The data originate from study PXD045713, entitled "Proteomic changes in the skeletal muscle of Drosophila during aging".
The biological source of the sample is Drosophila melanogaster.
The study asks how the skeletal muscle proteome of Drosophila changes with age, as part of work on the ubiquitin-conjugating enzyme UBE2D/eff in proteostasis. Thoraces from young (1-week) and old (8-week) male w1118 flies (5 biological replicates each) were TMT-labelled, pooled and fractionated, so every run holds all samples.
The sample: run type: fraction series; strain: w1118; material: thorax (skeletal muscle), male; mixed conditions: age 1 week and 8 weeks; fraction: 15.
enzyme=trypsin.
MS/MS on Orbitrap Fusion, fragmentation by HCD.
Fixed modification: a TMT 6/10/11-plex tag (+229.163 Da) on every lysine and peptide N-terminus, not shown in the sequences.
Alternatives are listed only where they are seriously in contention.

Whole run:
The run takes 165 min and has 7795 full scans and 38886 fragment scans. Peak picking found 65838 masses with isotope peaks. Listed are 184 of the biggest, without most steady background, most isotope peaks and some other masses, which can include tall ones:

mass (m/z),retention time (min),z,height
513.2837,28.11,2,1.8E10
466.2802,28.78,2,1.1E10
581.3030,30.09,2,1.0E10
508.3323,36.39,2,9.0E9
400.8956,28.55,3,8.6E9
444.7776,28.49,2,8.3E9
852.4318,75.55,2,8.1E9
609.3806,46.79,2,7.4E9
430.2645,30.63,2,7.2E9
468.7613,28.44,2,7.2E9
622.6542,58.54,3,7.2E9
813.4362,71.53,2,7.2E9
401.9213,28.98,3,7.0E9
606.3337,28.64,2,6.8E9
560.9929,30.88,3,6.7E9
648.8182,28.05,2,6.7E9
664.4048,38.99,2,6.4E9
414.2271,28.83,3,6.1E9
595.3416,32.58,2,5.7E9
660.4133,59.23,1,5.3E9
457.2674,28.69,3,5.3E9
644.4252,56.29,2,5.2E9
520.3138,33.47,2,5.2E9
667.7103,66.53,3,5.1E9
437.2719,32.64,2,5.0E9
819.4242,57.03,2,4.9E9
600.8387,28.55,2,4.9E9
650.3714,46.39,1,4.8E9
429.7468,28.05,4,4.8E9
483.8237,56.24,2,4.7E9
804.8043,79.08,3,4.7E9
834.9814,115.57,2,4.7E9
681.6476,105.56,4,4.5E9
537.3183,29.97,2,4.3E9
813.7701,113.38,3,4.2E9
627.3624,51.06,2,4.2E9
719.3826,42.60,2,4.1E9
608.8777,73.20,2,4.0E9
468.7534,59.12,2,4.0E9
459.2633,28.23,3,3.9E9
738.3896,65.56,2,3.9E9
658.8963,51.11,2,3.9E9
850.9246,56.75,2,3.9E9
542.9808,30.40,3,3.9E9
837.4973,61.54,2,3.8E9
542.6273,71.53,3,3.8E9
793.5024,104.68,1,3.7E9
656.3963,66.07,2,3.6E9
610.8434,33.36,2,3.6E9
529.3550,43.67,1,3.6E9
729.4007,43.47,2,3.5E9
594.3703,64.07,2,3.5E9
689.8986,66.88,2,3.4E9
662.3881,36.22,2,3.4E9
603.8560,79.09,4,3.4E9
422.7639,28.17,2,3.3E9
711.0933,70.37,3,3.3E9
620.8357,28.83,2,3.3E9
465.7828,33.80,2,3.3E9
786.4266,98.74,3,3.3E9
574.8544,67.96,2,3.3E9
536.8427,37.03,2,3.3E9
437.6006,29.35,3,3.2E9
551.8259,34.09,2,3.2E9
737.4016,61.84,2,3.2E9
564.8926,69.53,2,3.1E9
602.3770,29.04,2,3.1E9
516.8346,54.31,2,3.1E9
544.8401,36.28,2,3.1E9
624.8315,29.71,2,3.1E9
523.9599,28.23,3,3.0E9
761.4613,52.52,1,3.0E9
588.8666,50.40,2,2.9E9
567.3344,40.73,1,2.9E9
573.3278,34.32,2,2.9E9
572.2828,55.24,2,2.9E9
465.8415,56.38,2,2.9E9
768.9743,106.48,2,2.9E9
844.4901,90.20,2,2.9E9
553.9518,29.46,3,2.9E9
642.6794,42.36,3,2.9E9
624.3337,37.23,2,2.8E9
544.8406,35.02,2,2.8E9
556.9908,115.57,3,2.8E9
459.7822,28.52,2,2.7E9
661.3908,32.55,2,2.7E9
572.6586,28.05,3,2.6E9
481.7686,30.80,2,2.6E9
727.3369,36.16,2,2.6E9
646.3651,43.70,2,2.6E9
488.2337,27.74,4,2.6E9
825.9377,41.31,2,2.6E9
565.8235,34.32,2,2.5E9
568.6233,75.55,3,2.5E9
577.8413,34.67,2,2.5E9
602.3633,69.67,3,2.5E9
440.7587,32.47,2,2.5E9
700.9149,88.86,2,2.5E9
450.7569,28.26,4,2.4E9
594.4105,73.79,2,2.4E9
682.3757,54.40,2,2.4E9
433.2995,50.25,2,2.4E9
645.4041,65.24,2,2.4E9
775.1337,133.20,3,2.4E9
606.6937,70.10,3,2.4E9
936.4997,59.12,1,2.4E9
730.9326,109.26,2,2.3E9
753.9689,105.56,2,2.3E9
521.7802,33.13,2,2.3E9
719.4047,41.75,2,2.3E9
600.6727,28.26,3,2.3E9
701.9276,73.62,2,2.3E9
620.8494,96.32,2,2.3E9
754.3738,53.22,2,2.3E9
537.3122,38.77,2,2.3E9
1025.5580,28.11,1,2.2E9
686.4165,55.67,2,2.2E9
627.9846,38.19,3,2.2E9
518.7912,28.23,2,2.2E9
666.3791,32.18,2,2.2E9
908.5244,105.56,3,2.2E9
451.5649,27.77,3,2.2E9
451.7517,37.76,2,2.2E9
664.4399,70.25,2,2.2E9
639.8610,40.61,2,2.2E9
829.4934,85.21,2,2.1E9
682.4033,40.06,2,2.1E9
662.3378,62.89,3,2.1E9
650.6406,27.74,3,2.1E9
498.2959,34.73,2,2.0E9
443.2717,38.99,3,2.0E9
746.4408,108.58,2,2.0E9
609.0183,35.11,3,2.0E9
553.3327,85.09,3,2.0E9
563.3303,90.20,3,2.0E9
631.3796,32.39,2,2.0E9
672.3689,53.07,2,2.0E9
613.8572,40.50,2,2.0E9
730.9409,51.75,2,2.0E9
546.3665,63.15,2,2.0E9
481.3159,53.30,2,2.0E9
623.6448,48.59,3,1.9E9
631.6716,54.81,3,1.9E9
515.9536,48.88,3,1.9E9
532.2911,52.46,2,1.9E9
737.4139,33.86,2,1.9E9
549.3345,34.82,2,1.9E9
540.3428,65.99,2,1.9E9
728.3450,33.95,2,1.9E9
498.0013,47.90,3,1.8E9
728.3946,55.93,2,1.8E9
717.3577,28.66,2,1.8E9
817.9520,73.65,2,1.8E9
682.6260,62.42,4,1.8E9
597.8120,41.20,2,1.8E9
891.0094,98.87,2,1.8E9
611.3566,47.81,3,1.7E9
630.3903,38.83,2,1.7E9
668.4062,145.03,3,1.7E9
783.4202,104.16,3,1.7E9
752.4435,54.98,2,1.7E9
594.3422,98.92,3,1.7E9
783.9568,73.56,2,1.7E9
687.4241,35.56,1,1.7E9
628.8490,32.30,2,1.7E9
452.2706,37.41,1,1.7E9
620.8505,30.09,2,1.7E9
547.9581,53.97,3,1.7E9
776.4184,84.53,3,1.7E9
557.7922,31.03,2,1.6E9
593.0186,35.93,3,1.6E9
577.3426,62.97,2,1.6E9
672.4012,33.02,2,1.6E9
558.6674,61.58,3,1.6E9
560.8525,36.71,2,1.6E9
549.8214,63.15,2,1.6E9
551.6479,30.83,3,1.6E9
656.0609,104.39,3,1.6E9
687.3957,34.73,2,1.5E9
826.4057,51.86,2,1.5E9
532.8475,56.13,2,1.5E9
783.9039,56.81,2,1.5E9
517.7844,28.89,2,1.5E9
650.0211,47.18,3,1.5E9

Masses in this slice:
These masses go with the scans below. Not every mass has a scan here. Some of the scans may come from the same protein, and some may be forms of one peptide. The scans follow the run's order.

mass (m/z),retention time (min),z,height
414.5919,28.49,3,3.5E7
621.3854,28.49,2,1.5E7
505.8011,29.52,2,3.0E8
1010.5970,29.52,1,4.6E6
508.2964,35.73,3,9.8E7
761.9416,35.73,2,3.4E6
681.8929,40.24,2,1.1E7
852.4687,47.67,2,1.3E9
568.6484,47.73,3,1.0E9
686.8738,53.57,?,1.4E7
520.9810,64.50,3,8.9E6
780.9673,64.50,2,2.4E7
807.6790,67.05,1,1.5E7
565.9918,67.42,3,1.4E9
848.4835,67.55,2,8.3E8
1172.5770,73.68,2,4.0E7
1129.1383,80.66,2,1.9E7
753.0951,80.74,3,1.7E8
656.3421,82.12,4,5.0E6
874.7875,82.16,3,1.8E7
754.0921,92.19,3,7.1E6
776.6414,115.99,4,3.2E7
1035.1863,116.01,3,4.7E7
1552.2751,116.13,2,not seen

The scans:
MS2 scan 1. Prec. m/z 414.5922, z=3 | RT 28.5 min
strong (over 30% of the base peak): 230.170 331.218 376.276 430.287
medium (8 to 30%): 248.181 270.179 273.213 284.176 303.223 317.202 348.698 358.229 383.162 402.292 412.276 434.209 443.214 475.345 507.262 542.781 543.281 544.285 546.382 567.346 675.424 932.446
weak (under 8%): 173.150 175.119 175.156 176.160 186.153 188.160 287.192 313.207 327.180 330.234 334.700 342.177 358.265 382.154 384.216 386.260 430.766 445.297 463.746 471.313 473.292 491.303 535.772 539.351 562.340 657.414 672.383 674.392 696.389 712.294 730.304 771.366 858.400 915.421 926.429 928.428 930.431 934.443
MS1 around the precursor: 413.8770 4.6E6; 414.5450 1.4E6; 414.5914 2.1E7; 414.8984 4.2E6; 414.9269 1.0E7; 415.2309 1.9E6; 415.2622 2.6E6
First choice: TVHEAVK
Estimated confidence: very high, 99%
From: IP11040p (Dmel\CG18547, Q9VGF3)
Fragment assignments:
| m/z | ion |
|---|---|
| 430.287 | b2+ |
| 230.170 | whole tag |
| 376.276 | y1+ |
| 331.218 | b1+ |
| 402.292 | a2+ |
| 475.345 | y2+ |
| 546.382 | y3+ |
| 284.176 | b3++ |
| 567.346 | b3+ |
| 348.698 | b4++ |
| 675.424 | y4+ |
| 303.223 | a1+ |
| 412.276 | b2-H2O+ |
| 539.351 | a3+ |
| 358.265 | y1-H2O+ |
| 696.389 | b4+ |
| 657.414 | y4-H2O+ |
| 384.216 | b5++ |

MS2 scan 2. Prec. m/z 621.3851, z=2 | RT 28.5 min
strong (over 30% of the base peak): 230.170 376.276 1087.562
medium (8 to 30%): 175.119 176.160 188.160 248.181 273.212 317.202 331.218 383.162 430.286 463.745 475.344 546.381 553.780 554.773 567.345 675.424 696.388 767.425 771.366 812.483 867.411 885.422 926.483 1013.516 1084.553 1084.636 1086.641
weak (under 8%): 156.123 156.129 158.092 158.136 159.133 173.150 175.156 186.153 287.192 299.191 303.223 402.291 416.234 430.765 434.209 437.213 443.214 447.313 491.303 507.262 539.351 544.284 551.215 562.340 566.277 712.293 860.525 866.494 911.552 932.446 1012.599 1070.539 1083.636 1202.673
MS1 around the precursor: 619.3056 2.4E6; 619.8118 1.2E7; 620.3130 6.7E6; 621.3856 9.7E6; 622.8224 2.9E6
The same neutral mass as scan 1, at another charge and at about the same time. Recurring here: that scan's b1+, b2+, b3+, b4+, y1+, y2+, y3+ and y4+.
First choice: TVHEAVK
Estimated confidence: very high, 99%
From: IP11040p (Dmel\CG18547, Q9VGF3)
Fragment assignments:
| m/z | ion |
|---|---|
| 230.170 | whole tag |
| 376.276 | y1+ |
| 331.218 | b1+ |
| 546.381 | y3+ |
| 430.286 | b2+ |
| 675.424 | y4+ |
| 812.483 | y5+ |
| 696.388 | b4+ |
| 767.425 | b5+ |
| 567.345 | b3+ |
| 475.344 | y2+ |
| 866.494 | b6+ |
| 402.291 | a2+ |
| 303.223 | a1+ |
| 911.552 | y6+ |
| 539.351 | a3+ |
| 437.213 | internal VHEA |

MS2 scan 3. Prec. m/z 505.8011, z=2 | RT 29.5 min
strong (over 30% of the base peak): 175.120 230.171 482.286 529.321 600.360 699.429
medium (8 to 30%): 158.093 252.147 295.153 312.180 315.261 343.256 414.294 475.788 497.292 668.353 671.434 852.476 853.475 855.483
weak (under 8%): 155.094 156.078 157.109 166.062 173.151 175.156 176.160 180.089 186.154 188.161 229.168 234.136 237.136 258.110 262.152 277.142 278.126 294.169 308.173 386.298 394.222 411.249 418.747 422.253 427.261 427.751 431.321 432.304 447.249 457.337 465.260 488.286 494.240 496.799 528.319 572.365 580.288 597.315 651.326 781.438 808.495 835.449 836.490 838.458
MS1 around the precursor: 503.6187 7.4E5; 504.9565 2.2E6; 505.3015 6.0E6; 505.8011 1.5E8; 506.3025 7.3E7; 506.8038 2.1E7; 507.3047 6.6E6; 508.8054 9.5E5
First choice: IADAVHR
Estimated confidence: very high, 99%
From: GH18178p (CG16826, Q8MR56)
Fragment assignments:
| m/z | ion |
|---|---|
| 175.120 | y1+ |
| 482.286 | y4+ |
| 529.321 | b3+ |
| 230.171 | whole tag |
| 600.360 | b4+ |
| 699.429 | b5+ |
| 295.153 | y2-NH3+ |
| 343.256 | b1+ |
| 315.261 | a1+ |
| 668.353 | y6+ |
| 497.292 | prec-NH3++ |
| 158.093 | y1-NH3+ |
| 312.180 | y2+ |
| 671.434 | a5+ |
| 414.294 | b2+ |
| 496.799 | prec-H2O++ |
| 465.260 | y4-NH3+ |
| 597.315 | y5+ |
| 418.747 | b6++ |
| 157.109 | y1-H2O+ |
| 836.490 | b6+ |
| 308.173 | internal AVH |
| 808.495 | a6+ |
| 237.136 | internal VH |
| 411.249 | y3+ |
| 580.288 | y5-NH3+ |
| 394.222 | y3-NH3+ |
| 572.365 | a4+ |
| 294.169 | y2-H2O+ |
| 258.110 | internal ADA |
| 651.326 | y6-NH3+ |
| 386.298 | a2+ |

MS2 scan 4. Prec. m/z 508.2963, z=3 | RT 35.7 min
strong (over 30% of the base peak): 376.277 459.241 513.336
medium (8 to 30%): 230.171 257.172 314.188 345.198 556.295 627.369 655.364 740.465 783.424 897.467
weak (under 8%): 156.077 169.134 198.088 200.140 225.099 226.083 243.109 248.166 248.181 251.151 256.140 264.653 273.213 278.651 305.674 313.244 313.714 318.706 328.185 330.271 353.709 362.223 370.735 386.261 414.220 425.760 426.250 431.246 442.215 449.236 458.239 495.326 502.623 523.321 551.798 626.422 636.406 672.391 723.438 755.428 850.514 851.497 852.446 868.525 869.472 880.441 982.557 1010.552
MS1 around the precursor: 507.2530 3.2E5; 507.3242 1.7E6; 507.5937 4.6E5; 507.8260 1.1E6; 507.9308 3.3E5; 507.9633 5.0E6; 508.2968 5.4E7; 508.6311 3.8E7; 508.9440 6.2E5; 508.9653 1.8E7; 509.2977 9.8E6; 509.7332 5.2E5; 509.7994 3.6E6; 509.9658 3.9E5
First choice: DNPVQNLHK
Estimated confidence: very high, 99%
From: non-specific serine/threonine protein kinase (Nak, Q9U485)
Fragment assignments:
| m/z | ion |
|---|---|
| 459.241 | b2+ |
| 513.336 | y2+ |
| 376.277 | y1+ |
| 655.364 | b4+ |
| 257.172 | y2++ |
| 230.171 | whole tag |
| 897.467 | b6+ |
| 783.424 | b5+ |
| 556.295 | b3+ |
| 627.369 | a4+ |
| 740.465 | y4+ |
| 345.198 | b1+ |
| 626.422 | y3+ |
| 431.246 | a2+ |
| 851.497 | y5-NH3+ |
| 868.525 | y5+ |
| 243.109 | internal QN |
| 502.623 | prec-NH3+++ |
| 495.326 | y2-H2O+ |
| 313.714 | y3++ |
| 755.428 | a5+ |
| 869.472 | a6+ |
| 426.250 | y5-NH3++ |
| 1010.552 | b7+ |
| 880.441 | b6-NH3+ |
| 723.438 | y4-NH3+ |
| 251.151 | internal LH |
| 370.735 | y4++ |
| 442.215 | b2-NH3+ |
| 982.557 | a7+ |
| 362.223 | y4-NH3++ |

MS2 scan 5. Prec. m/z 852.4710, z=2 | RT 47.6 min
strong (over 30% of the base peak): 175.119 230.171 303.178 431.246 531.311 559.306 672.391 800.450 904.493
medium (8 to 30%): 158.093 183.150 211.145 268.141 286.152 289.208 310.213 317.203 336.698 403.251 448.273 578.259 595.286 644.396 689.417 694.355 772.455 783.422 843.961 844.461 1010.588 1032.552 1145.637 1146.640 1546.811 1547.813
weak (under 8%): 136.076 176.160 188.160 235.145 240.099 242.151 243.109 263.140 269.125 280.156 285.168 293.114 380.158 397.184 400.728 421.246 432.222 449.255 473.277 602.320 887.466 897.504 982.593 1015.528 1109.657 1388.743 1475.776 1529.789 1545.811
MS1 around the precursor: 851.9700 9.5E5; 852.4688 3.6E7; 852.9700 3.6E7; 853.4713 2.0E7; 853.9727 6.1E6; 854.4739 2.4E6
First choice: SNQLQPIVYEQR
Estimated confidence: very high, 99%
From: LP08340p (A9UNH0)
Fragment assignments:
| m/z | ion |
|---|---|
| 800.450 | b5+ |
| 559.306 | b3+ |
| 303.178 | y2+ |
| 230.171 | whole tag |
| 672.391 | b4+ |
| 904.493 | y7+ |
| 175.119 | y1+ |
| 531.311 | a3+ |
| 431.246 | b2+ |
| 317.203 | b1+ |
| 644.396 | a4+ |
| 286.152 | y2-NH3+ |
| 844.461 | prec-NH3++ M+1 |
| 211.145 | internal PI |
| 183.150 | internal PI-CO |
| 772.455 | a5+ |
| 310.213 | internal PIV |
| 595.286 | y4+ |
| 289.208 | a1+ |
| 1010.588 | b7+ |
| 1032.552 | y8+ |
| 843.961 | prec-NH3++ |
| 694.355 | y5+ |
| 1146.640 | y9+ M+1 |
| 403.251 | a2+ |
| 1145.637 | y9+ |
| 578.259 | y4-NH3+ |
| 158.093 | y1-NH3+ |
| 783.422 | b5-NH3+ |
| 1109.657 | b8+ |
| 887.466 | y7-NH3+ |
| 136.076 | immonium Y |
| 1015.528 | y8-NH3+ |
| 243.109 | internal NQ |
| 432.222 | y3+ |
| 293.114 | internal YE |
| 982.593 | a7+ |
| 602.320 | internal PIVYE |
| 263.140 | internal VY |
| 473.277 | internal PIVY |
| 897.504 | b6+ |
| 285.168 | y2-H2O+ |
| 242.151 | internal QL |
| 235.145 | internal VY-CO |

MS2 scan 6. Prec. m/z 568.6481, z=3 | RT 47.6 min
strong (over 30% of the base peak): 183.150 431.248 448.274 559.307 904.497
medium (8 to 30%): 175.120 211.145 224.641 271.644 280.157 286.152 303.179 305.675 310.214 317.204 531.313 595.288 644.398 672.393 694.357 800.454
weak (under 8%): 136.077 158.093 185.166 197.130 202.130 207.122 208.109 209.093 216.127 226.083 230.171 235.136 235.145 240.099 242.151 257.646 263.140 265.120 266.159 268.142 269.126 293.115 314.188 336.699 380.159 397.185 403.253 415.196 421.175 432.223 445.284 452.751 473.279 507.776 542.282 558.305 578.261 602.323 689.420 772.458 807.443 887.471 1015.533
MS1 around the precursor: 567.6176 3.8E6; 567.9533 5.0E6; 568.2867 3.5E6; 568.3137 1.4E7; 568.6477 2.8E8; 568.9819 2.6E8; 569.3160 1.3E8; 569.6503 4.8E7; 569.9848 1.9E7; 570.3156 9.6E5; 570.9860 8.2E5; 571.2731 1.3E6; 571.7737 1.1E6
The same neutral mass as scan 5, in a different charge state and at about the same time. The peaks in common include scan 5's b4+, b5+, y1+, y2+, y3+, y4+, y5+ and y7+.
First choice: SNQLQPIVYEQR
Estimated confidence: very high, 99%
From: LP08340p (A9UNH0)
Fragment assignments:
| m/z | ion |
|---|---|
| 559.307 | b3+ |
| 183.150 | internal PI-CO |
| 431.248 | b2+ |
| 904.497 | y7+ |
| 303.179 | y2+ |
| 531.313 | a3+ |
| 672.393 | b4+ |
| 211.145 | internal PI |
| 694.357 | y5+ |
| 595.288 | y4+ |
| 175.120 | y1+ |
| 310.214 | internal PIV |
| 317.204 | b1+ |
| 800.454 | b5+ |
| 644.398 | a4+ |
| 286.152 | y2-NH3+ |
| 542.282 | b3-NH3+ |
| 807.443 | y6+ |
| 230.171 | whole tag |
| 432.223 | y3+ |
| 158.093 | y1-NH3+ |
| 235.145 | internal VY-CO |
| 242.151 | internal QL |
| 136.077 | immonium Y |
| 263.140 | internal VY |
| 403.253 | a2+ |
| 578.261 | y4-NH3+ |
| 293.115 | internal YE |
| 772.458 | a5+ |
| 473.279 | internal PIVY |
| 1015.533 | y8-NH3+ |
| 507.776 | y8-H2O++ |
| 421.175 | internal YEQ |
| 452.751 | y7++ |
| 415.196 | y3-NH3+ |
| 265.120 | internal YE-CO |
| 602.323 | internal PIVYE |
| 887.471 | y7-NH3+ |

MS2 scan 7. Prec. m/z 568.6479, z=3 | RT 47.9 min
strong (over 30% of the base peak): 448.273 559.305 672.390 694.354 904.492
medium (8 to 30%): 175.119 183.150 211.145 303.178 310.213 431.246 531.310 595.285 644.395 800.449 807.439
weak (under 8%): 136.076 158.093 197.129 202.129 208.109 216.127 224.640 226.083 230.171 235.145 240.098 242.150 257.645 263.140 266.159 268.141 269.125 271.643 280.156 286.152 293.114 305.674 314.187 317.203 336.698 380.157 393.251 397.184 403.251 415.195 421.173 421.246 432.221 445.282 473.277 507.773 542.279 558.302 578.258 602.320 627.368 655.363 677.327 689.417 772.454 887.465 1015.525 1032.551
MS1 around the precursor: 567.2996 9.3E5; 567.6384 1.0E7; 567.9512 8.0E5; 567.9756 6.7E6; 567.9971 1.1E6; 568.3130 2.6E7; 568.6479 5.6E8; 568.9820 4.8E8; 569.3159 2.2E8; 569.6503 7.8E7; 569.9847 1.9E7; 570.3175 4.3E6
The same precursor as scan 6 and at about the same time. Recurring here: that scan's b5+, y1+, y2+, y3+, y4+, y5+, y6+ and y7+.
First choice: SNQLQPIVYEQR
Estimated confidence: very high, 99%
From: LP08340p (A9UNH0)
Fragment assignments:
| m/z | ion |
|---|---|
| 559.305 | b3+ |
| 904.492 | y7+ |
| 694.354 | y5+ |
| 672.390 | b4+ |
| 431.246 | b2+ |
| 531.310 | a3+ |
| 183.150 | internal PI-CO |
| 303.178 | y2+ |
| 595.285 | y4+ |
| 800.449 | b5+ |
| 211.145 | internal PI |
| 644.395 | a4+ |
| 807.439 | y6+ |
| 310.213 | internal PIV |
| 175.119 | y1+ |
| 317.203 | b1+ |
| 286.152 | y2-NH3+ |
| 542.279 | b3-NH3+ |
| 1015.525 | y8-NH3+ |
| 772.454 | a5+ |
| 432.221 | y3+ |
| 578.258 | y4-NH3+ |
| 230.171 | whole tag |
| 887.465 | y7-NH3+ |
| 1032.551 | y8+ |
| 403.251 | a2+ |
| 158.093 | y1-NH3+ |
| 263.140 | internal VY |
| 242.150 | internal QL |
| 235.145 | internal VY-CO |
| 293.114 | internal YE |
| 136.076 | immonium Y |
| 602.320 | internal PIVYE |
| 473.277 | internal PIVY |
| 421.173 | internal YEQ |
| 507.773 | y8-H2O++ |
| 677.327 | y5-NH3+ |
| 415.195 | y3-NH3+ |
| 655.363 | b4-NH3+ |

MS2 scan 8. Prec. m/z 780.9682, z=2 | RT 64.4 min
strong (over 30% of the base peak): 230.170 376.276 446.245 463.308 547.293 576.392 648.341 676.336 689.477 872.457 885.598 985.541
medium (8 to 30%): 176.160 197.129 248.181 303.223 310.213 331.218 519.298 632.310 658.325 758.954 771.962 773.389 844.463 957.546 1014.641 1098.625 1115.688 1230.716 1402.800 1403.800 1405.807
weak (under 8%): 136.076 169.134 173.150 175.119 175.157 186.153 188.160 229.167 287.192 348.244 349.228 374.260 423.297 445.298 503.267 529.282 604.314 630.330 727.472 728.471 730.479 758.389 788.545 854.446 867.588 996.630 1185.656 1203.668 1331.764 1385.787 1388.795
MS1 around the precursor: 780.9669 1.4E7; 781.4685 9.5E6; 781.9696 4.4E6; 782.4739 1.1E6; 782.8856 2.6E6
First choice: TDTEPVLLSK
Estimated confidence: very high, 99%
From: Geranylgeranyl transferase type-1 subunit beta (betaggt-I, Q24172)
Fragment assignments:
| m/z | ion |
|---|---|
| 230.170 | whole tag |
| 676.336 | b4+ |
| 885.598 | y6+ |
| 446.245 | b2+ |
| 463.308 | y2+ |
| 576.392 | y3+ |
| 872.457 | b6+ |
| 985.541 | b7+ |
| 376.276 | y1+ |
| 648.341 | a4+ |
| 689.477 | y4+ |
| 547.293 | b3+ |
| 1098.625 | b8+ |
| 773.389 | b5+ |
| 1115.688 | y8+ |
| 331.218 | b1+ |
| 844.463 | a6+ |
| 771.962 | prec-H2O++ |
| 310.213 | internal PVL |
| 303.223 | a1+ |
| 197.129 | internal PV |
| 519.298 | a3+ |
| 1014.641 | y7+ |
| 658.325 | b4-H2O+ |
| 1230.716 | y9+ |
| 957.546 | a7+ |
| 788.545 | y5+ |
| 1185.656 | b9+ |
| 169.134 | internal PV-CO |
| 529.282 | b3-H2O+ |
| 996.630 | y7-H2O+ |
| 423.297 | internal PVLL |
| 867.588 | y6-H2O+ |
| 854.446 | b6-H2O+ |
| 445.298 | y2-H2O+ |

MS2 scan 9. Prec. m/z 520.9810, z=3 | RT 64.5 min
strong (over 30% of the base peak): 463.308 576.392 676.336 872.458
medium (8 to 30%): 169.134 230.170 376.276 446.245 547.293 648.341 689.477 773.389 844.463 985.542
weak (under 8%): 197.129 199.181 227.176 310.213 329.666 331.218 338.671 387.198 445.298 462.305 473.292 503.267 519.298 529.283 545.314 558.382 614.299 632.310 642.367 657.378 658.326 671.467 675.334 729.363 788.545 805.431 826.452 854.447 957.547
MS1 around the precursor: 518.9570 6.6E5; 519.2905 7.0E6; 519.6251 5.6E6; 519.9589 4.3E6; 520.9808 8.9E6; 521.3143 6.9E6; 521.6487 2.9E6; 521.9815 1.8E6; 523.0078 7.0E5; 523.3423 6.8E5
The same neutral mass as scan 8, in a different charge state and at about the same time. Shared peaks include scan 8's b5+, b6+, b7+, y1+, y2+, y3+, y4+ and y5+.
First choice: TDTEPVLLSK
Estimated confidence: very high, 99%
From: Geranylgeranyl transferase type-1 subunit beta (betaggt-I, Q24172)
Fragment assignments:
| m/z | ion |
|---|---|
| 676.336 | b4+ |
| 463.308 | y2+ |
| 576.392 | y3+ |
| 872.458 | b6+ |
| 689.477 | y4+ |
| 376.276 | y1+ |
| 844.463 | a6+ |
| 773.389 | b5+ |
| 547.293 | b3+ |
| 446.245 | b2+ |
| 648.341 | a4+ |
| 230.170 | whole tag |
| 169.134 | internal PV-CO |
| 985.542 | b7+ |
| 529.283 | b3-H2O+ |
| 199.181 | internal LL-CO |
| 197.129 | internal PV |
| 658.326 | b4-H2O+ |
| 558.382 | y3-H2O+ |
| 788.545 | y5+ |
| 957.547 | a7+ |
| 331.218 | b1+ |
| 310.213 | internal PVL |
| 519.298 | a3+ |
| 671.467 | y4-H2O+ |
| 445.298 | y2-H2O+ |
| 854.447 | b6-H2O+ |
| 227.176 | internal LL |

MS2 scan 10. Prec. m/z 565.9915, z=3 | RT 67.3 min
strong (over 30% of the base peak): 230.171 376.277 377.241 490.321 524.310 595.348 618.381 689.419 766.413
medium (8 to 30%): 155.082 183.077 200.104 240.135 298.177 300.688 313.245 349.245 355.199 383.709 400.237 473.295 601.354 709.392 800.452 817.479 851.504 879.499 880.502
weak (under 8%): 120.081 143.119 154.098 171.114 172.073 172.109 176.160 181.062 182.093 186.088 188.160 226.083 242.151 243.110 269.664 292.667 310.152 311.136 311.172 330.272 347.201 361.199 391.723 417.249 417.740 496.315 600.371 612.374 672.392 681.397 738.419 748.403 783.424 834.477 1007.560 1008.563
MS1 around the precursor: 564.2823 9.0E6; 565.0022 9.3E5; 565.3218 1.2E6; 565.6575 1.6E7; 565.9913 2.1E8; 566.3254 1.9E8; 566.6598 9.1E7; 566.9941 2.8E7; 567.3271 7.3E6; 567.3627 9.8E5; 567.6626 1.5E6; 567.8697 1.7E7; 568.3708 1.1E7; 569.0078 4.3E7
First choice: FFANGLQAQNK
Estimated confidence: very high, 99%
From: LP08340p (A9UNH0)
Fragment assignments:
| m/z | ion |
|---|---|
| 766.413 | b5+ |
| 490.321 | y2+ |
| 230.171 | whole tag |
| 376.277 | y1+ |
| 595.348 | b3+ |
| 524.310 | b2+ |
| 689.419 | y4+ |
| 618.381 | y3+ |
| 377.241 | b1+ |
| 709.392 | b4+ |
| 601.354 | y3-NH3+ |
| 880.502 | b6+ M+1 |
| 879.499 | b6+ |
| 473.295 | y2-NH3+ |
| 200.104 | internal QA |
| 851.504 | a6+ |
| 349.245 | a1+ |
| 800.452 | y5-NH3+ |
| 817.479 | y5+ |
| 738.419 | a5+ |
| 496.315 | a2+ |
| 143.119 | internal GL-CO |
| 672.392 | y4-NH3+ |
| 172.109 | internal QA-CO |
| 748.403 | b5-H2O+ |
| 242.151 | internal LQ |
| 186.088 | internal AN |
| 681.397 | a4+ |
| 172.073 | internal NG |
| 600.371 | y3-H2O+ |
| 1008.563 | b7+ M+1 |
| 171.114 | internal GL |
| 1007.560 | b7+ |
| 243.110 | internal QN |
| 120.081 | immonium F |

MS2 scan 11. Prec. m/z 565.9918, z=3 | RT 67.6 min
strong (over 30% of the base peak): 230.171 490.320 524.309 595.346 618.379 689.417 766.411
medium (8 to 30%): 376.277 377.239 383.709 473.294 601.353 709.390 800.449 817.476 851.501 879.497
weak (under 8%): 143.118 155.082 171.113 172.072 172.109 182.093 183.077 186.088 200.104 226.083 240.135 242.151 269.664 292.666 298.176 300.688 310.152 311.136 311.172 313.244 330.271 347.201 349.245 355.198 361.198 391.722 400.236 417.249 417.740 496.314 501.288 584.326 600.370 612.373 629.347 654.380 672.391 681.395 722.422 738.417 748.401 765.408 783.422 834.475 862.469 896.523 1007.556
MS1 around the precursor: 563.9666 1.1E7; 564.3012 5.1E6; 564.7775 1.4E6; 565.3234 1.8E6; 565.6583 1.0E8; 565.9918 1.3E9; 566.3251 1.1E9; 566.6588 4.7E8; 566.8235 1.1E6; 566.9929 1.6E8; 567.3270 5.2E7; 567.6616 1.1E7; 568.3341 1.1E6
The same precursor as scan 10 and at about the same time. The peaks in common include scan 10's b5+, b6+, b7+, y1+, y2+, y3+, y4+ and y5+.
First choice: FFANGLQAQNK
Estimated confidence: very high, 99%
From: LP08340p (A9UNH0)
Fragment assignments:
| m/z | ion |
|---|---|
| 766.411 | b5+ |
| 490.320 | y2+ |
| 595.346 | b3+ |
| 230.171 | whole tag |
| 689.417 | y4+ |
| 524.309 | b2+ |
| 618.379 | y3+ |
| 376.277 | y1+ |
| 709.390 | b4+ |
| 879.497 | b6+ |
| 601.353 | y3-NH3+ |
| 377.239 | b1+ |
| 851.501 | a6+ |
| 800.449 | y5-NH3+ |
| 817.476 | y5+ |
| 473.294 | y2-NH3+ |
| 738.417 | a5+ |
| 672.391 | y4-NH3+ |
| 200.104 | internal QA |
| 748.401 | b5-H2O+ |
| 349.245 | a1+ |
| 496.314 | a2+ |
| 1007.556 | b7+ |
| 681.395 | a4+ |
| 143.118 | internal GL-CO |
| 600.370 | y3-H2O+ |
| 172.109 | internal QA-CO |
| 862.469 | b6-NH3+ |
| 242.151 | internal LQ |
| 186.088 | internal AN |
| 172.072 | internal NG |
| 171.113 | internal GL |

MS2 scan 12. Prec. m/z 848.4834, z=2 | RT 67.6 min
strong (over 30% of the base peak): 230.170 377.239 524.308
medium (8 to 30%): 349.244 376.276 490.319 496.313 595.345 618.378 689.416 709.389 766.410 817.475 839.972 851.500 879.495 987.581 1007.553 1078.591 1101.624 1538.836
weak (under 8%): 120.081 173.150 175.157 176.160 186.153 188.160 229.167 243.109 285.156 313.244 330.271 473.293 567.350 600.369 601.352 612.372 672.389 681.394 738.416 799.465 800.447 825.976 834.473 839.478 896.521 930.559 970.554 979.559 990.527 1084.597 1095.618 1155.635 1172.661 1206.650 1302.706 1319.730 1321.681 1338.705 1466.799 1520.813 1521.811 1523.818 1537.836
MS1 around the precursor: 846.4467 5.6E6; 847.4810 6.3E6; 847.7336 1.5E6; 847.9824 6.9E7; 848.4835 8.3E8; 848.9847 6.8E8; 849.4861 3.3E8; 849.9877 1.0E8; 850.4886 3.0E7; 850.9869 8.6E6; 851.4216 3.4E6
Same neutral mass as scan 10, at another charge and at about the same time. Recurring here: scan 10's b5+, b6+, b7+, y1+, y2+, y3+, y4+ and y5+.
First choice: FFANGLQAQNK
Estimated confidence: very high, 99%
From: LP08340p (A9UNH0)
Fragment assignments:
| m/z | ion |
|---|---|
| 230.170 | whole tag |
| 377.239 | b1+ |
| 524.308 | b2+ |
| 766.410 | b5+ |
| 689.416 | y4+ |
| 490.319 | y2+ |
| 349.244 | a1+ |
| 376.276 | y1+ |
| 595.345 | b3+ |
| 709.389 | b4+ |
| 879.495 | b6+ |
| 1007.553 | b7+ |
| 618.378 | y3+ |
| 817.475 | y5+ |
| 496.313 | a2+ |
| 851.500 | a6+ |
| 987.581 | y7+ |
| 839.972 | prec-NH3++ |
| 1078.591 | b8+ |
| 1101.624 | y8+ |
| 1172.661 | y9+ |
| 800.447 | y5-NH3+ |
| 601.352 | y3-NH3+ |
| 567.350 | a3+ |
| 1319.730 | y10+ |
| 930.559 | y6+ |
| 1206.650 | b9+ |
| 681.394 | a4+ |
| 979.559 | a7+ |
| 473.293 | y2-NH3+ |
| 1084.597 | y8-NH3+ |
| 738.416 | a5+ |
| 990.527 | b7-NH3+ |
| 672.389 | y4-NH3+ |
| 1155.635 | y9-NH3+ |
| 970.554 | y7-NH3+ |
| 1302.706 | y10-NH3+ |
| 600.369 | y3-H2O+ |
| 285.156 | internal NGL |
| 839.478 | prec-H2O++ |
| 120.081 | immonium F |
| 243.109 | internal QN |

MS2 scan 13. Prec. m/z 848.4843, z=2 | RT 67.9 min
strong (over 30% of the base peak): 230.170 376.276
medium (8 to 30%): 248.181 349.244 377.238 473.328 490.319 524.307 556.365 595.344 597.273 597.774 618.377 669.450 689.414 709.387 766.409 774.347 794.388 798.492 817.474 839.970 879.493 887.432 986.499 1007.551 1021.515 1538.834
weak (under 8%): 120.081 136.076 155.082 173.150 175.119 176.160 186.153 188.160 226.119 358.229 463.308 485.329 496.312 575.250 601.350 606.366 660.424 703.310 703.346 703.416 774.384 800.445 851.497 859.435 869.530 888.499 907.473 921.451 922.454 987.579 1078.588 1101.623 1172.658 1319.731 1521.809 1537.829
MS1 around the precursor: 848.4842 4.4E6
Same neutral mass as scan 11, in a different charge state and at about the same time. Recurring here: that scan's b5+, b6+, b7+, y1+, y2+, y3+, y4+ and y5+.
First choice: FFANGLQAQNK
Estimated confidence: very high, 99%
From: LP08340p (A9UNH0)
Fragment assignments:
| m/z | ion |
|---|---|
| 230.170 | whole tag |
| 376.276 | y1+ |
| 377.238 | b1+ |
| 524.307 | b2+ |
| 766.409 | b5+ |
| 1007.551 | b7+ |
| 689.414 | y4+ |
| 490.319 | y2+ |
| 879.493 | b6+ |
| 595.344 | b3+ |
| 349.244 | a1+ |
| 709.387 | b4+ |
| 839.970 | prec-NH3++ |
| 817.474 | y5+ |
| 618.377 | y3+ |
| 987.579 | y7+ |
| 496.312 | a2+ |
| 851.497 | a6+ |
| 1172.658 | y9+ |
| 1319.731 | y10+ |
| 1078.588 | b8+ |
| 1101.623 | y8+ |
| 800.445 | y5-NH3+ |
| 120.081 | immonium F |
| 601.350 | y3-NH3+ |

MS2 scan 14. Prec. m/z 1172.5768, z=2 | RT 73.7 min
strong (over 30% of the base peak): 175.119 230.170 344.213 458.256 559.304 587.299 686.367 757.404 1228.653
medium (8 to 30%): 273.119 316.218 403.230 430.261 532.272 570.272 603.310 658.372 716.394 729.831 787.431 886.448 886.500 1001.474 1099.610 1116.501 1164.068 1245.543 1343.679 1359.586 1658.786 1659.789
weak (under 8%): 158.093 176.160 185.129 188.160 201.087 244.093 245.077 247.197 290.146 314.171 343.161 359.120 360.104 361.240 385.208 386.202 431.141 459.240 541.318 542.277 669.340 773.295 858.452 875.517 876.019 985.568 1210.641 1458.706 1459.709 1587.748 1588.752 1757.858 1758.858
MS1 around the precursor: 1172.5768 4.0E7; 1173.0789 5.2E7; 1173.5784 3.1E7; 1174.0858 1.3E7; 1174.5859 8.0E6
First choice: NNEVAEDDENVVALAEIDR
Estimated confidence: very high, 99%
From: Protein DEK (Dek, Q8T0D3)
Fragment assignments:
| m/z | ion |
|---|---|
| 587.299 | b3+ |
| 175.119 | y1+ |
| 230.170 | whole tag |
| 686.367 | b4+ |
| 559.304 | a3+ |
| 344.213 | b1+ |
| 1228.653 | y11+ |
| 757.404 | b5+ |
| 458.256 | b2+ |
| 1343.679 | y12+ |
| 403.230 | y3+ |
| 1001.474 | b7+ |
| 886.448 | b6+ |
| 1116.501 | b8+ |
| 787.431 | y7+ |
| 1359.586 | b10+ |
| 1659.789 | y15+ M+1 |
| 430.261 | a2+ |
| 603.310 | y5+ |
| 658.372 | a4+ |
| 1099.610 | y10+ |
| 316.218 | a1+ |
| 886.500 | y8+ |
| 1658.786 | y15+ |
| 716.394 | y6+ |
| 273.119 | y2-NH3+ |
| 1245.543 | b9+ |
| 1164.068 | prec-NH3++ |
| 532.272 | y4+ |
| 570.272 | b3-NH3+ |
| 985.568 | y9+ |
| 1758.858 | y16+ M+1 |
| 158.093 | y1-NH3+ |
| 1459.709 | y13+ M+1 |
| 1588.752 | y14+ M+1 |
| 201.087 | internal AE |
| 290.146 | y2+ |
| 1458.706 | y13+ |
| 314.171 | internal LAE |
| 244.093 | internal NE |
| 385.208 | internal ALAE |
| 1587.748 | y14+ |
| 360.104 | internal EDD |
| 669.340 | b4-NH3+ |
| 386.202 | y3-NH3+ |
| 1757.858 | y16+ |
| 185.129 | internal AL |
| 245.077 | internal ED |
| 431.141 | internal AEDD |
| 1210.641 | y11-H2O+ |
| 343.161 | internal NEV |
| 858.452 | a6+ |
| 359.120 | internal DEN |

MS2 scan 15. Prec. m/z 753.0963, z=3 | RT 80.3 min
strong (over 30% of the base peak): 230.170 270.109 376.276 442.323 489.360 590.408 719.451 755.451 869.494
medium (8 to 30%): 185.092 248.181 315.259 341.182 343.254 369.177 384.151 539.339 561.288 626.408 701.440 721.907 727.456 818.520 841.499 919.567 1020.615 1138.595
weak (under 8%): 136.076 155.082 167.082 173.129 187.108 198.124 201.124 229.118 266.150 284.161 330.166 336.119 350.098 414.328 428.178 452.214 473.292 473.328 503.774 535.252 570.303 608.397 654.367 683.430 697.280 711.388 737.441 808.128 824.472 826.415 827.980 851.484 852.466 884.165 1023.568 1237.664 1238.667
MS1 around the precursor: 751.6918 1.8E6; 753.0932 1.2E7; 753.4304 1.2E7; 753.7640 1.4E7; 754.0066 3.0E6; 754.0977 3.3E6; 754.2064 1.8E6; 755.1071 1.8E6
First choice: IVPSENPGDVTTVETIK
Estimated confidence: very high, 99%
From: Uncharacterized protein, isoform B (CG9480, A0A0B4LH29)
Fragment assignments:
| m/z | ion |
|---|---|
| 869.494 | b6+ |
| 376.276 | y1+ |
| 270.109 | internal PGD |
| 442.323 | b2+ |
| 719.451 | y4+ |
| 590.408 | y3+ |
| 755.451 | b5+ |
| 230.170 | whole tag |
| 489.360 | y2+ |
| 343.254 | b1+ |
| 1138.595 | b9+ |
| 818.520 | y5+ |
| 919.567 | y6+ |
| 1020.615 | y7+ |
| 626.408 | b4+ |
| 701.440 | y4-H2O+ |
| 841.499 | a6+ |
| 369.177 | internal PGDV |
| 315.259 | a1+ |
| 384.151 | internal NPGD |
| 185.092 | internal PS |
| 727.456 | a5+ |
| 173.129 | internal VT-CO |
| 201.124 | internal VT |
| 428.178 | internal PSEN |
| 414.328 | a2+ |
| 284.161 | internal VPS |
| 852.466 | b6-NH3+ |
| 155.082 | internal PG |
| 1238.667 | b10+ M+1 |
| 608.397 | b4-H2O+ |
| 1023.568 | b8+ |
| 1237.664 | b10+ |
| 266.150 | internal VPS-H2O |
| 851.484 | b6-H2O+ |
| 229.118 | internal VE |
| 167.082 | internal PS-H2O |
| 737.441 | b5-H2O+ |
| 330.166 | internal TVE |

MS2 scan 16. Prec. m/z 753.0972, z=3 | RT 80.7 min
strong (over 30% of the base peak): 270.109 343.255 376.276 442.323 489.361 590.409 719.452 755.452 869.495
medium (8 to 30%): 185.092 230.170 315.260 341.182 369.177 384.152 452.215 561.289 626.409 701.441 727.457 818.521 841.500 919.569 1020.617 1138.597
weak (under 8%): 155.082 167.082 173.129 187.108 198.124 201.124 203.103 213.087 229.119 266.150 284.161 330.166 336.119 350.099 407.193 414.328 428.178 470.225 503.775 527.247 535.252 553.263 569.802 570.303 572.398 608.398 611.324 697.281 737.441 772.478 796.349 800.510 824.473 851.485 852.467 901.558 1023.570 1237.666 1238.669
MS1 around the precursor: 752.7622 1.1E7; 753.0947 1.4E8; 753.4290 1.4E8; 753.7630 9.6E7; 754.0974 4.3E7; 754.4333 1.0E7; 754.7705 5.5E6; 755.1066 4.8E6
Same precursor as scan 15 and at about the same time. Shared peaks include that scan's b10+, y1+, y2+, y3+, y4+, y5+, y6+ and y7+.
First choice: IVPSENPGDVTTVETIK
Estimated confidence: very high, 99%
From: Uncharacterized protein, isoform B (CG9480, A0A0B4LH29)
Fragment assignments:
| m/z | ion |
|---|---|
| 869.495 | b6+ |
| 270.109 | internal PGD |
| 442.323 | b2+ |
| 376.276 | y1+ |
| 719.452 | y4+ |
| 590.409 | y3+ |
| 755.452 | b5+ |
| 489.361 | y2+ |
| 343.255 | b1+ |
| 230.170 | whole tag |
| 818.521 | y5+ |
| 1138.597 | b9+ |
| 919.569 | y6+ |
| 1020.617 | y7+ |
| 626.409 | b4+ |
| 701.441 | y4-H2O+ |
| 369.177 | internal PGDV |
| 841.500 | a6+ |
| 185.092 | internal PS |
| 384.152 | internal NPGD |
| 315.260 | a1+ |
| 727.457 | a5+ |
| 428.178 | internal PSEN |
| 173.129 | internal VT-CO |
| 201.124 | internal VT |
| 414.328 | a2+ |
| 284.161 | internal VPS |
| 155.082 | internal PG |
| 608.398 | b4-H2O+ |
| 852.467 | b6-NH3+ |
| 266.150 | internal VPS-H2O |
| 851.485 | b6-H2O+ |
| 229.119 | internal VE |
| 167.082 | internal PS-H2O |
| 737.441 | b5-H2O+ |
| 1023.570 | b8+ |
| 470.225 | internal PGDVT |
| 1238.669 | b10+ M+1 |
| 1237.666 | b10+ |
| 330.166 | internal TVE |
| 901.558 | y6-H2O+ |
| 800.510 | y5-H2O+ |
| 203.103 | internal TT |
| 572.398 | y3-H2O+ |

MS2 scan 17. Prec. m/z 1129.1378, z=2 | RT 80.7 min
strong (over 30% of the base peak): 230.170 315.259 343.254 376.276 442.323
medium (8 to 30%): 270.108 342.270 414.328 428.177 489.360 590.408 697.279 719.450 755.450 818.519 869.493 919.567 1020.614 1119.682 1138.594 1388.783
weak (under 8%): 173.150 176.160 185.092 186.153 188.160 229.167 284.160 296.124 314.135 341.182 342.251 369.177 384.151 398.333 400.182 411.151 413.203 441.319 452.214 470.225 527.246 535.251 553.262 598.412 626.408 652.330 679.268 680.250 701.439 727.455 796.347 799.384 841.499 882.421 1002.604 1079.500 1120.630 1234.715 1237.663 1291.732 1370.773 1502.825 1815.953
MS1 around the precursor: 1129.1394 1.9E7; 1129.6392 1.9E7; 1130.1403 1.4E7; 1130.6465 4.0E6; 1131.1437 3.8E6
The same neutral mass as scan 15, in a different charge state and at about the same time. Shared peaks include that scan's b10+, y1+, y2+, y3+, y4+, y5+, y6+ and y7+.
First choice: IVPSENPGDVTTVETIK
Estimated confidence: very high, 99%
From: Uncharacterized protein, isoform B (CG9480, A0A0B4LH29)
Fragment assignments:
| m/z | ion |
|---|---|
| 343.254 | b1+ |
| 442.323 | b2+ |
| 230.170 | whole tag |
| 315.259 | a1+ |
| 376.276 | y1+ |
| 590.408 | y3+ |
| 869.493 | b6+ |
| 719.450 | y4+ |
| 1388.783 | y11+ |
| 414.328 | a2+ |
| 1020.614 | y7+ |
| 755.450 | b5+ |
| 489.360 | y2+ |
| 1119.682 | y8+ |
| 1138.594 | b9+ |
| 919.567 | y6+ |
| 270.108 | internal PGD |
| 818.519 | y5+ |
| 428.177 | internal PSEN |
| 727.455 | a5+ |
| 1815.953 | y15+ |
| 626.408 | b4+ |
| 841.499 | a6+ |
| 369.177 | internal PGDV |
| 1237.663 | b10+ |
| 701.439 | y4-H2O+ |
| 470.225 | internal PGDVT |
| 185.092 | internal PS |
| 1291.732 | y10+ |
| 1370.773 | y11-H2O+ |
| 384.151 | internal NPGD |
| 1502.825 | y12+ |
| 296.124 | internal PSE-H2O |
| 314.135 | internal PSE |
| 1234.715 | y9+ |
| 413.203 | internal VPSE |
| 598.412 | a4+ |
| 1002.604 | y7-H2O+ |
| 284.160 | internal VPS |
| 1120.630 | prec-NH3++ |

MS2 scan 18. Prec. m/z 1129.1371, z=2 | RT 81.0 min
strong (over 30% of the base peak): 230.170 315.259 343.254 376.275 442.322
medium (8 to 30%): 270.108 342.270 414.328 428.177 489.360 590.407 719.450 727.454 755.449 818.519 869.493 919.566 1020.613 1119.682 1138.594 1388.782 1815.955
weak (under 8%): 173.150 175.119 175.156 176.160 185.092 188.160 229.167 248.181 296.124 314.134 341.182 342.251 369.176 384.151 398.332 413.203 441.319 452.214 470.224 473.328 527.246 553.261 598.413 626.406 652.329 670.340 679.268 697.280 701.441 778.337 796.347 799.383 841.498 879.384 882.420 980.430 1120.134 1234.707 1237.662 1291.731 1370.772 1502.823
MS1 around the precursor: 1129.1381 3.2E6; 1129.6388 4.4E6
Same precursor as scan 17 and at about the same time. Shared peaks include scan 17's y6+, y7+, y8+, y9+, y10+, y11+, y12+ and y15+.
First choice: IVPSENPGDVTTVETIK
Estimated confidence: very high, 99%
From: Uncharacterized protein, isoform B (CG9480, A0A0B4LH29)
Fragment assignments:
| m/z | ion |
|---|---|
| 343.254 | b1+ |
| 230.170 | whole tag |
| 442.322 | b2+ |
| 315.259 | a1+ |
| 376.275 | y1+ |
| 590.407 | y3+ |
| 869.493 | b6+ |
| 719.450 | y4+ |
| 1388.782 | y11+ |
| 414.328 | a2+ |
| 1138.594 | b9+ |
| 1020.613 | y7+ |
| 755.449 | b5+ |
| 489.360 | y2+ |
| 919.566 | y6+ |
| 1119.682 | y8+ |
| 1815.955 | y15+ |
| 428.177 | internal PSEN |
| 270.108 | internal PGD |
| 818.519 | y5+ |
| 727.454 | a5+ |
| 626.406 | b4+ |
| 369.176 | internal PGDV |
| 841.498 | a6+ |
| 1237.662 | b10+ |
| 701.441 | y4-H2O+ |
| 185.092 | internal PS |
| 314.134 | internal PSE |
| 1502.823 | y12+ |
| 296.124 | internal PSE-H2O |
| 470.224 | internal PGDVT |
| 1234.707 | y9+ |
| 1291.731 | y10+ |
| 384.151 | internal NPGD |
| 1370.772 | y11-H2O+ |
| 1120.134 | prec-H2O++ |
| 413.203 | internal VPSE |
| 598.413 | a4+ |

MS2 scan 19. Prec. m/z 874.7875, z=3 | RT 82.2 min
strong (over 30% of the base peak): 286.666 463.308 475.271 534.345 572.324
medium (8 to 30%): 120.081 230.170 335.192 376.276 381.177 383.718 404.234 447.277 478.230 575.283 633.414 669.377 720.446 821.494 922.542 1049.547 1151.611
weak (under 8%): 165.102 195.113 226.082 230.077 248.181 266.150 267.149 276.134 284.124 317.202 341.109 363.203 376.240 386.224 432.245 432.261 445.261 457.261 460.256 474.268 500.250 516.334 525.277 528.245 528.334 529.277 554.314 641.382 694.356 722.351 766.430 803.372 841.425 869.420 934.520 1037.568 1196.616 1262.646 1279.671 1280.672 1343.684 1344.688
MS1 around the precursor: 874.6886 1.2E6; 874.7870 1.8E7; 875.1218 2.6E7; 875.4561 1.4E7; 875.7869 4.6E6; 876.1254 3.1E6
First choice: SSAPPPPADFFQNDTTSVASK
Estimated confidence: very high, 99%
From: Uncharacterized protein, isoform B (CG9480, A0A0B4LH29)
Fragment assignments:
| m/z | ion |
|---|---|
| 475.271 | b3+ |
| 534.345 | y3+ |
| 572.324 | b4+ |
| 463.308 | y2+ |
| 230.170 | whole tag |
| 720.446 | y5+ |
| 575.283 | internal PPPPAD |
| 376.276 | y1+ |
| 120.081 | immonium F |
| 1049.547 | b9+ |
| 633.414 | y4+ |
| 381.177 | internal PPAD |
| 447.277 | a3+ |
| 404.234 | b2+ |
| 821.494 | y6+ |
| 478.230 | internal PPPAD |
| 922.542 | y7+ |
| 669.377 | b5+ |
| 1151.611 | y9+ |
| 1037.568 | y8+ |
| 457.261 | b3-H2O+ |
| 1196.616 | b10+ |
| 460.256 | internal PPPPA |
| 276.134 | internal FQ |
| 934.520 | b8+ |
| 554.314 | b4-H2O+ |
| 641.382 | a5+ |
| 376.240 | a2+ |
| 284.124 | internal PAD |
| 317.202 | b1+ |
| 528.245 | internal PPADF |
| 1344.688 | b11+ M+1 |
| 1262.646 | y10-NH3+ |
| 195.113 | internal PP |
| 386.224 | b2-H2O+ |
| 363.203 | internal APPP |
| 1343.684 | b11+ |
| 1280.672 | y10+ M+1 |
| 266.150 | internal APP |
| 230.077 | internal ND |
| 1279.671 | y10+ |
| 516.334 | y3-H2O+ |
| 766.430 | b6+ |

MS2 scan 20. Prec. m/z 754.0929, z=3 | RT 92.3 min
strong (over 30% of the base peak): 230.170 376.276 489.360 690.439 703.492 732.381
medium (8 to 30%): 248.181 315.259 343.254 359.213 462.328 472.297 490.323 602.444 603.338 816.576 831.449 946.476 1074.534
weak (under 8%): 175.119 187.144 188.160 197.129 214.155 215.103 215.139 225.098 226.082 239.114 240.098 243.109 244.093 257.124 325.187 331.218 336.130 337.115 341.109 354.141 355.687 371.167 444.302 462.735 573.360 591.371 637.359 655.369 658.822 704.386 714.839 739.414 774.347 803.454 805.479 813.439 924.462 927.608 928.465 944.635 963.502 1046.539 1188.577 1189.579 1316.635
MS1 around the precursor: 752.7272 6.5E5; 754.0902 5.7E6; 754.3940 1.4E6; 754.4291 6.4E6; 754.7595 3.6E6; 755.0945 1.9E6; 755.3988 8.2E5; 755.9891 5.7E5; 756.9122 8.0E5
First choice: ELMEVDQNQQITIIK
Estimated confidence: very high, 99%
From: Golgi microtubule-associated protein, isoform D (Gmap, A0A4D6K5M0)
Fragment assignments:
| m/z | ion |
|---|---|
| 489.360 | y2+ |
| 732.381 | b4+ |
| 376.276 | y1+ |
| 703.492 | y4+ |
| 230.170 | whole tag |
| 946.476 | b6+ |
| 831.449 | b5+ |
| 603.338 | b3+ |
| 602.444 | y3+ |
| 472.297 | b2+ |
| 816.576 | y5+ |
| 1074.534 | b7+ |
| 359.213 | b1+ |
| 244.093 | internal DQ |
| 704.386 | a4+ |
| 243.109 | internal QN |
| 1189.579 | b8+ M+1 |
| 1188.577 | b8+ |
| 944.635 | y6+ |
| 803.454 | a5+ |
| 187.144 | internal IT-CO |
| 197.129 | internal IT-H2O |
| 813.439 | b5-H2O+ |
| 215.139 | internal IT |
| 1316.635 | b9+ |
| 444.302 | a2+ |
| 257.124 | internal QQ |
| 371.167 | internal QNQ |
| 215.103 | internal VD |
| 331.218 | a1+ |
| 1046.539 | a7+ |
| 928.465 | b6-H2O+ |
| 927.608 | y6-NH3+ |

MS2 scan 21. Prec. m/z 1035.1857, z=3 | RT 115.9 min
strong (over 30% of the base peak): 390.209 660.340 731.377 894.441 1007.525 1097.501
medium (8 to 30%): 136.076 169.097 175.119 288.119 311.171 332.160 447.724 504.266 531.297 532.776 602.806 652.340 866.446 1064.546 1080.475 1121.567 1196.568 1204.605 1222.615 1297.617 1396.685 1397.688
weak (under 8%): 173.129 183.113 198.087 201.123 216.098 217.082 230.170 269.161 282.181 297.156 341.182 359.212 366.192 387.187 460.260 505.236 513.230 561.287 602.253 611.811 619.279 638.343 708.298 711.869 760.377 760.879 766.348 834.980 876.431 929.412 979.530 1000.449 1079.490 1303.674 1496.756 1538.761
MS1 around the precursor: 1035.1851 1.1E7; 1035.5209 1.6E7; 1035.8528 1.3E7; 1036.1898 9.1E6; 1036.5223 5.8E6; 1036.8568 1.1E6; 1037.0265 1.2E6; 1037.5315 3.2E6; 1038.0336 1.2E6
First choice: ETAEAYLGGTVTDAVVTVPAYFNDSQR
Estimated confidence: very high, 99%
From: Heat shock 70 kDa protein cognate 1 (Hsc70-1, P29843)
Fragment assignments:
| m/z | ion |
|---|---|
| 894.441 | b6+ |
| 1097.501 | y9+ |
| 731.377 | b5+ |
| 1007.525 | b7+ |
| 390.209 | y3+ |
| 660.340 | b4+ |
| 1297.617 | y11+ |
| 136.076 | immonium Y |
| 1204.605 | b10-H2O+ |
| 1064.546 | b8+ |
| 1397.688 | y12+ M+1 |
| 1396.685 | y12+ |
| 1121.567 | b9+ |
| 1222.615 | b10+ |
| 1196.568 | y10+ |
| 175.119 | y1+ |
| 866.446 | a6+ |
| 288.119 | internal TDA |
| 1080.475 | y9-NH3+ |
| 169.097 | internal PA |
| 531.297 | b3+ |
| 332.160 | internal PAY |
| 230.170 | whole tag |
| 201.123 | internal TV |
| 929.412 | y7+ |
| 217.082 | internal TD |
| 766.348 | y6+ |
| 460.260 | b2+ |
| 1000.449 | y8+ |
| 216.098 | internal SQ |
| 387.187 | internal VTDA |
| 198.087 | internal SQ-H2O |
| 876.431 | b6-H2O+ |
| 359.212 | b1+ |
| 173.129 | internal TV-CO |
| 183.113 | internal TV-H2O |
| 708.298 | internal PAYFND |
| 602.253 | y5-NH3+ |
| 505.236 | y4+ |
| 1303.674 | b11-H2O+ |
| 619.279 | y5+ |
| 979.530 | a7+ |
| 1079.490 | y9-H2O+ |

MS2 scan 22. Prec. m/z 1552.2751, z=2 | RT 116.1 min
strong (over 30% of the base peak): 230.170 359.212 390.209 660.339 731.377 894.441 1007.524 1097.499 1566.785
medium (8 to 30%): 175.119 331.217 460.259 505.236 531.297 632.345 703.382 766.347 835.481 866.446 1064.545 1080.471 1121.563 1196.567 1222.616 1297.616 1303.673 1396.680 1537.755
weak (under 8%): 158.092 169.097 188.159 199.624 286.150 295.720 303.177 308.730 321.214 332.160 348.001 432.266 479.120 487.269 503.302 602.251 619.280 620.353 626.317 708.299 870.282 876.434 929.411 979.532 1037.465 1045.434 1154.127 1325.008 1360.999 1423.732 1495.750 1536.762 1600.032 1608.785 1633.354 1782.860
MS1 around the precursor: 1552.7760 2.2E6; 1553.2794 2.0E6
Same neutral mass as scan 21, at another charge and at about the same time. The peaks in common include scan 21's y4+, y5+, y6+, y7+, y9+, y10+, y11+ and y12+.
First choice: ETAEAYLGGTVTDAVVTVPAYFNDSQR
Estimated confidence: very high, 99%
From: Heat shock 70 kDa protein cognate 1 (Hsc70-1, P29843)
Fragment assignments:
| m/z | ion |
|---|---|
| 660.339 | b4+ |
| 731.377 | b5+ |
| 1097.499 | y9+ |
| 894.441 | b6+ |
| 390.209 | y3+ |
| 1566.785 | y14+ |
| 1007.524 | b7+ |
| 359.212 | b1+ |
| 230.170 | whole tag |
| 460.259 | b2+ |
| 866.446 | a6+ |
| 531.297 | b3+ |
| 175.119 | y1+ |
| 1080.471 | y9-NH3+ |
| 632.345 | a4+ |
| 1121.563 | b9+ |
| 1297.616 | y11+ |
| 331.217 | a1+ |
| 1196.567 | y10+ |
| 1537.755 | b13+ |
| 1064.545 | b8+ |
| 703.382 | a5+ |
| 505.236 | y4+ |
| 1303.673 | b11-H2O+ |
| 1396.680 | y12+ |
| 1222.616 | b10+ |
| 766.347 | y6+ |
| 929.411 | y7+ |
| 708.299 | internal PAYFND |
| 1608.785 | b14+ |
| 1495.750 | y13+ |
| 286.150 | y2-NH3+ |
| 1782.860 | y16+ |
| 503.302 | a3+ |
| 619.280 | y5+ |
| 979.532 | a7+ |
| 303.177 | y2+ |
| 432.266 | a2+ |
| 602.251 | y5-NH3+ |
| 158.092 | y1-NH3+ |
| 332.160 | internal PAY |
| 169.097 | internal PA |
| 876.434 | b6-H2O+ |

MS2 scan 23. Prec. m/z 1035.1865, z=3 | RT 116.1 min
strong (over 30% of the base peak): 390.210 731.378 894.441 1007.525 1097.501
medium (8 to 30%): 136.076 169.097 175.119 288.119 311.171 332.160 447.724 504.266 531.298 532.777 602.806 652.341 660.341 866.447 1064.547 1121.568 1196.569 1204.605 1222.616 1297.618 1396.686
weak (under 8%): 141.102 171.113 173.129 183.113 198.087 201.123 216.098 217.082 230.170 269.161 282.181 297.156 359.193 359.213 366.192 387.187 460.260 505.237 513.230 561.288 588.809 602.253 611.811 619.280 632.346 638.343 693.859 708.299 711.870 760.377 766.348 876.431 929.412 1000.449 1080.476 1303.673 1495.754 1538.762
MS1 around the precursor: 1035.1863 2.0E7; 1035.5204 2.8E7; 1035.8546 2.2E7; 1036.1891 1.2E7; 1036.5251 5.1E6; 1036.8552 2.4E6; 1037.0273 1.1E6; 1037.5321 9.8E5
The same neutral mass as scan 22, at another charge and at about the same time. The peaks in common include that scan's y5+, y6+, y7+, y9+, y10+, y11+, y12+ and y13+.
First choice: ETAEAYLGGTVTDAVVTVPAYFNDSQR
Estimated confidence: very high, 99%
From: Heat shock 70 kDa protein cognate 1 (Hsc70-1, P29843)
Fragment assignments:
| m/z | ion |
|---|---|
| 894.441 | b6+ |
| 1097.501 | y9+ |
| 731.378 | b5+ |
| 1007.525 | b7+ |
| 390.210 | y3+ |
| 660.341 | b4+ |
| 1297.618 | y11+ |
| 136.076 | immonium Y |
| 1064.547 | b8+ |
| 1204.605 | b10-H2O+ |
| 1396.686 | y12+ |
| 1121.568 | b9+ |
| 1222.616 | b10+ |
| 1196.569 | y10+ |
| 175.119 | y1+ |
| 866.447 | a6+ |
| 531.298 | b3+ |
| 288.119 | internal TDA |
| 332.160 | internal PAY |
| 169.097 | internal PA |
| 1080.476 | y9-NH3+ |
| 217.082 | internal TD |
| 201.123 | internal TV |
| 929.412 | y7+ |
| 766.348 | y6+ |
| 359.213 | b1+ |
| 387.187 | internal VTDA |
| 230.170 | whole tag |
| 1000.449 | y8+ |
| 460.260 | b2+ |
| 216.098 | internal SQ |
| 198.087 | internal SQ-H2O |
| 876.431 | b6-H2O+ |
| 183.113 | internal TV-H2O |
| 173.129 | internal TV-CO |
| 1495.754 | y13+ |
| 619.280 | y5+ |
| 708.299 | internal PAYFND |
| 1303.673 | b11-H2O+ |
| 602.253 | y5-NH3+ |
| 141.102 | internal PA-CO |
| 632.346 | a4+ |
| 505.237 | y4+ |
| 171.113 | internal LG |
| 359.193 | internal GTVT |

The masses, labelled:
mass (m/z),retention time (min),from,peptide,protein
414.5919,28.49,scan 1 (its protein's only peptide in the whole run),TVHEAVK,IP11040p (Q9VGF3) (rests on one peptide)
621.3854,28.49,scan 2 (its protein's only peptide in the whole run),TVHEAVK,IP11040p (Q9VGF3) (rests on one peptide)
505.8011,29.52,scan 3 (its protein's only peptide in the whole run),IADAVHR,GH18178p (Q8MR56) (rests on one peptide)
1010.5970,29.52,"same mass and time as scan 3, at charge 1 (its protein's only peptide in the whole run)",IADAVHR,GH18178p (Q8MR56) (rests on one peptide)
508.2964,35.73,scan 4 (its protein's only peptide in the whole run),DNPVQNLHK,Nak (rests on one peptide)
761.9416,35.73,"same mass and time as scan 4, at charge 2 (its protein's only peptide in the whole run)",DNPVQNLHK,Nak (rests on one peptide)
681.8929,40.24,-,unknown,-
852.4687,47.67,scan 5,SNQLQPIVYEQR,LP08340p (A9UNH0)
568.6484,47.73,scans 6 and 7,SNQLQPIVYEQR,LP08340p (A9UNH0)
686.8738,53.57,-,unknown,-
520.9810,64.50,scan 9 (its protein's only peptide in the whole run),TDTEPVLLSK,betaggt-I (rests on one peptide)
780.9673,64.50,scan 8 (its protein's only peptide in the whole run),TDTEPVLLSK,betaggt-I (rests on one peptide)
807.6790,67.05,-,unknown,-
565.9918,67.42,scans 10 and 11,FFANGLQAQNK,LP08340p (A9UNH0)
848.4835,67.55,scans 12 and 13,FFANGLQAQNK,LP08340p (A9UNH0)
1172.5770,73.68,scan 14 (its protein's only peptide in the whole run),NNEVAEDDENVVALAEIDR,Dek (rests on one peptide)
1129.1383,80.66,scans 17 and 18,IVPSENPGDVTTVETIK,"Uncharacterized protein, isoform B (A0A0B4LH29)"
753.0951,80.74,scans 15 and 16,IVPSENPGDVTTVETIK,"Uncharacterized protein, isoform B (A0A0B4LH29)"
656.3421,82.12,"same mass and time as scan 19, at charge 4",SSAPPPPADFFQNDTTSVASK,"Uncharacterized protein, isoform B (A0A0B4LH29)"
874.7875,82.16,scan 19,SSAPPPPADFFQNDTTSVASK,"Uncharacterized protein, isoform B (A0A0B4LH29)"
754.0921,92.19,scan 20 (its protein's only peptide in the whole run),ELMEVDQNQQITIIK,Gmap (rests on one peptide)
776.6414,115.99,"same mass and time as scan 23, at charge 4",ETAEAYLGGTVTDAVVTVPAYFNDSQR,Hsc70-1
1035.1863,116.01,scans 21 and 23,ETAEAYLGGTVTDAVVTVPAYFNDSQR,Hsc70-1
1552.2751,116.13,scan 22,ETAEAYLGGTVTDAVVTVPAYFNDSQR,Hsc70-1

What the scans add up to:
- Scans 5, 6, 7, 10, 11, 12 and 13: 2 peptides of LP08340p (A9UNH0). These scans cover residues 329-339 and 446-457 of its 642 residues.
- Scans 15, 16, 17, 18 and 19: 2 peptides of Uncharacterized protein, isoform B (CG9480, A0A0B4LH29). These scans cover residues 238-258 and 328-344 of its 440 residues.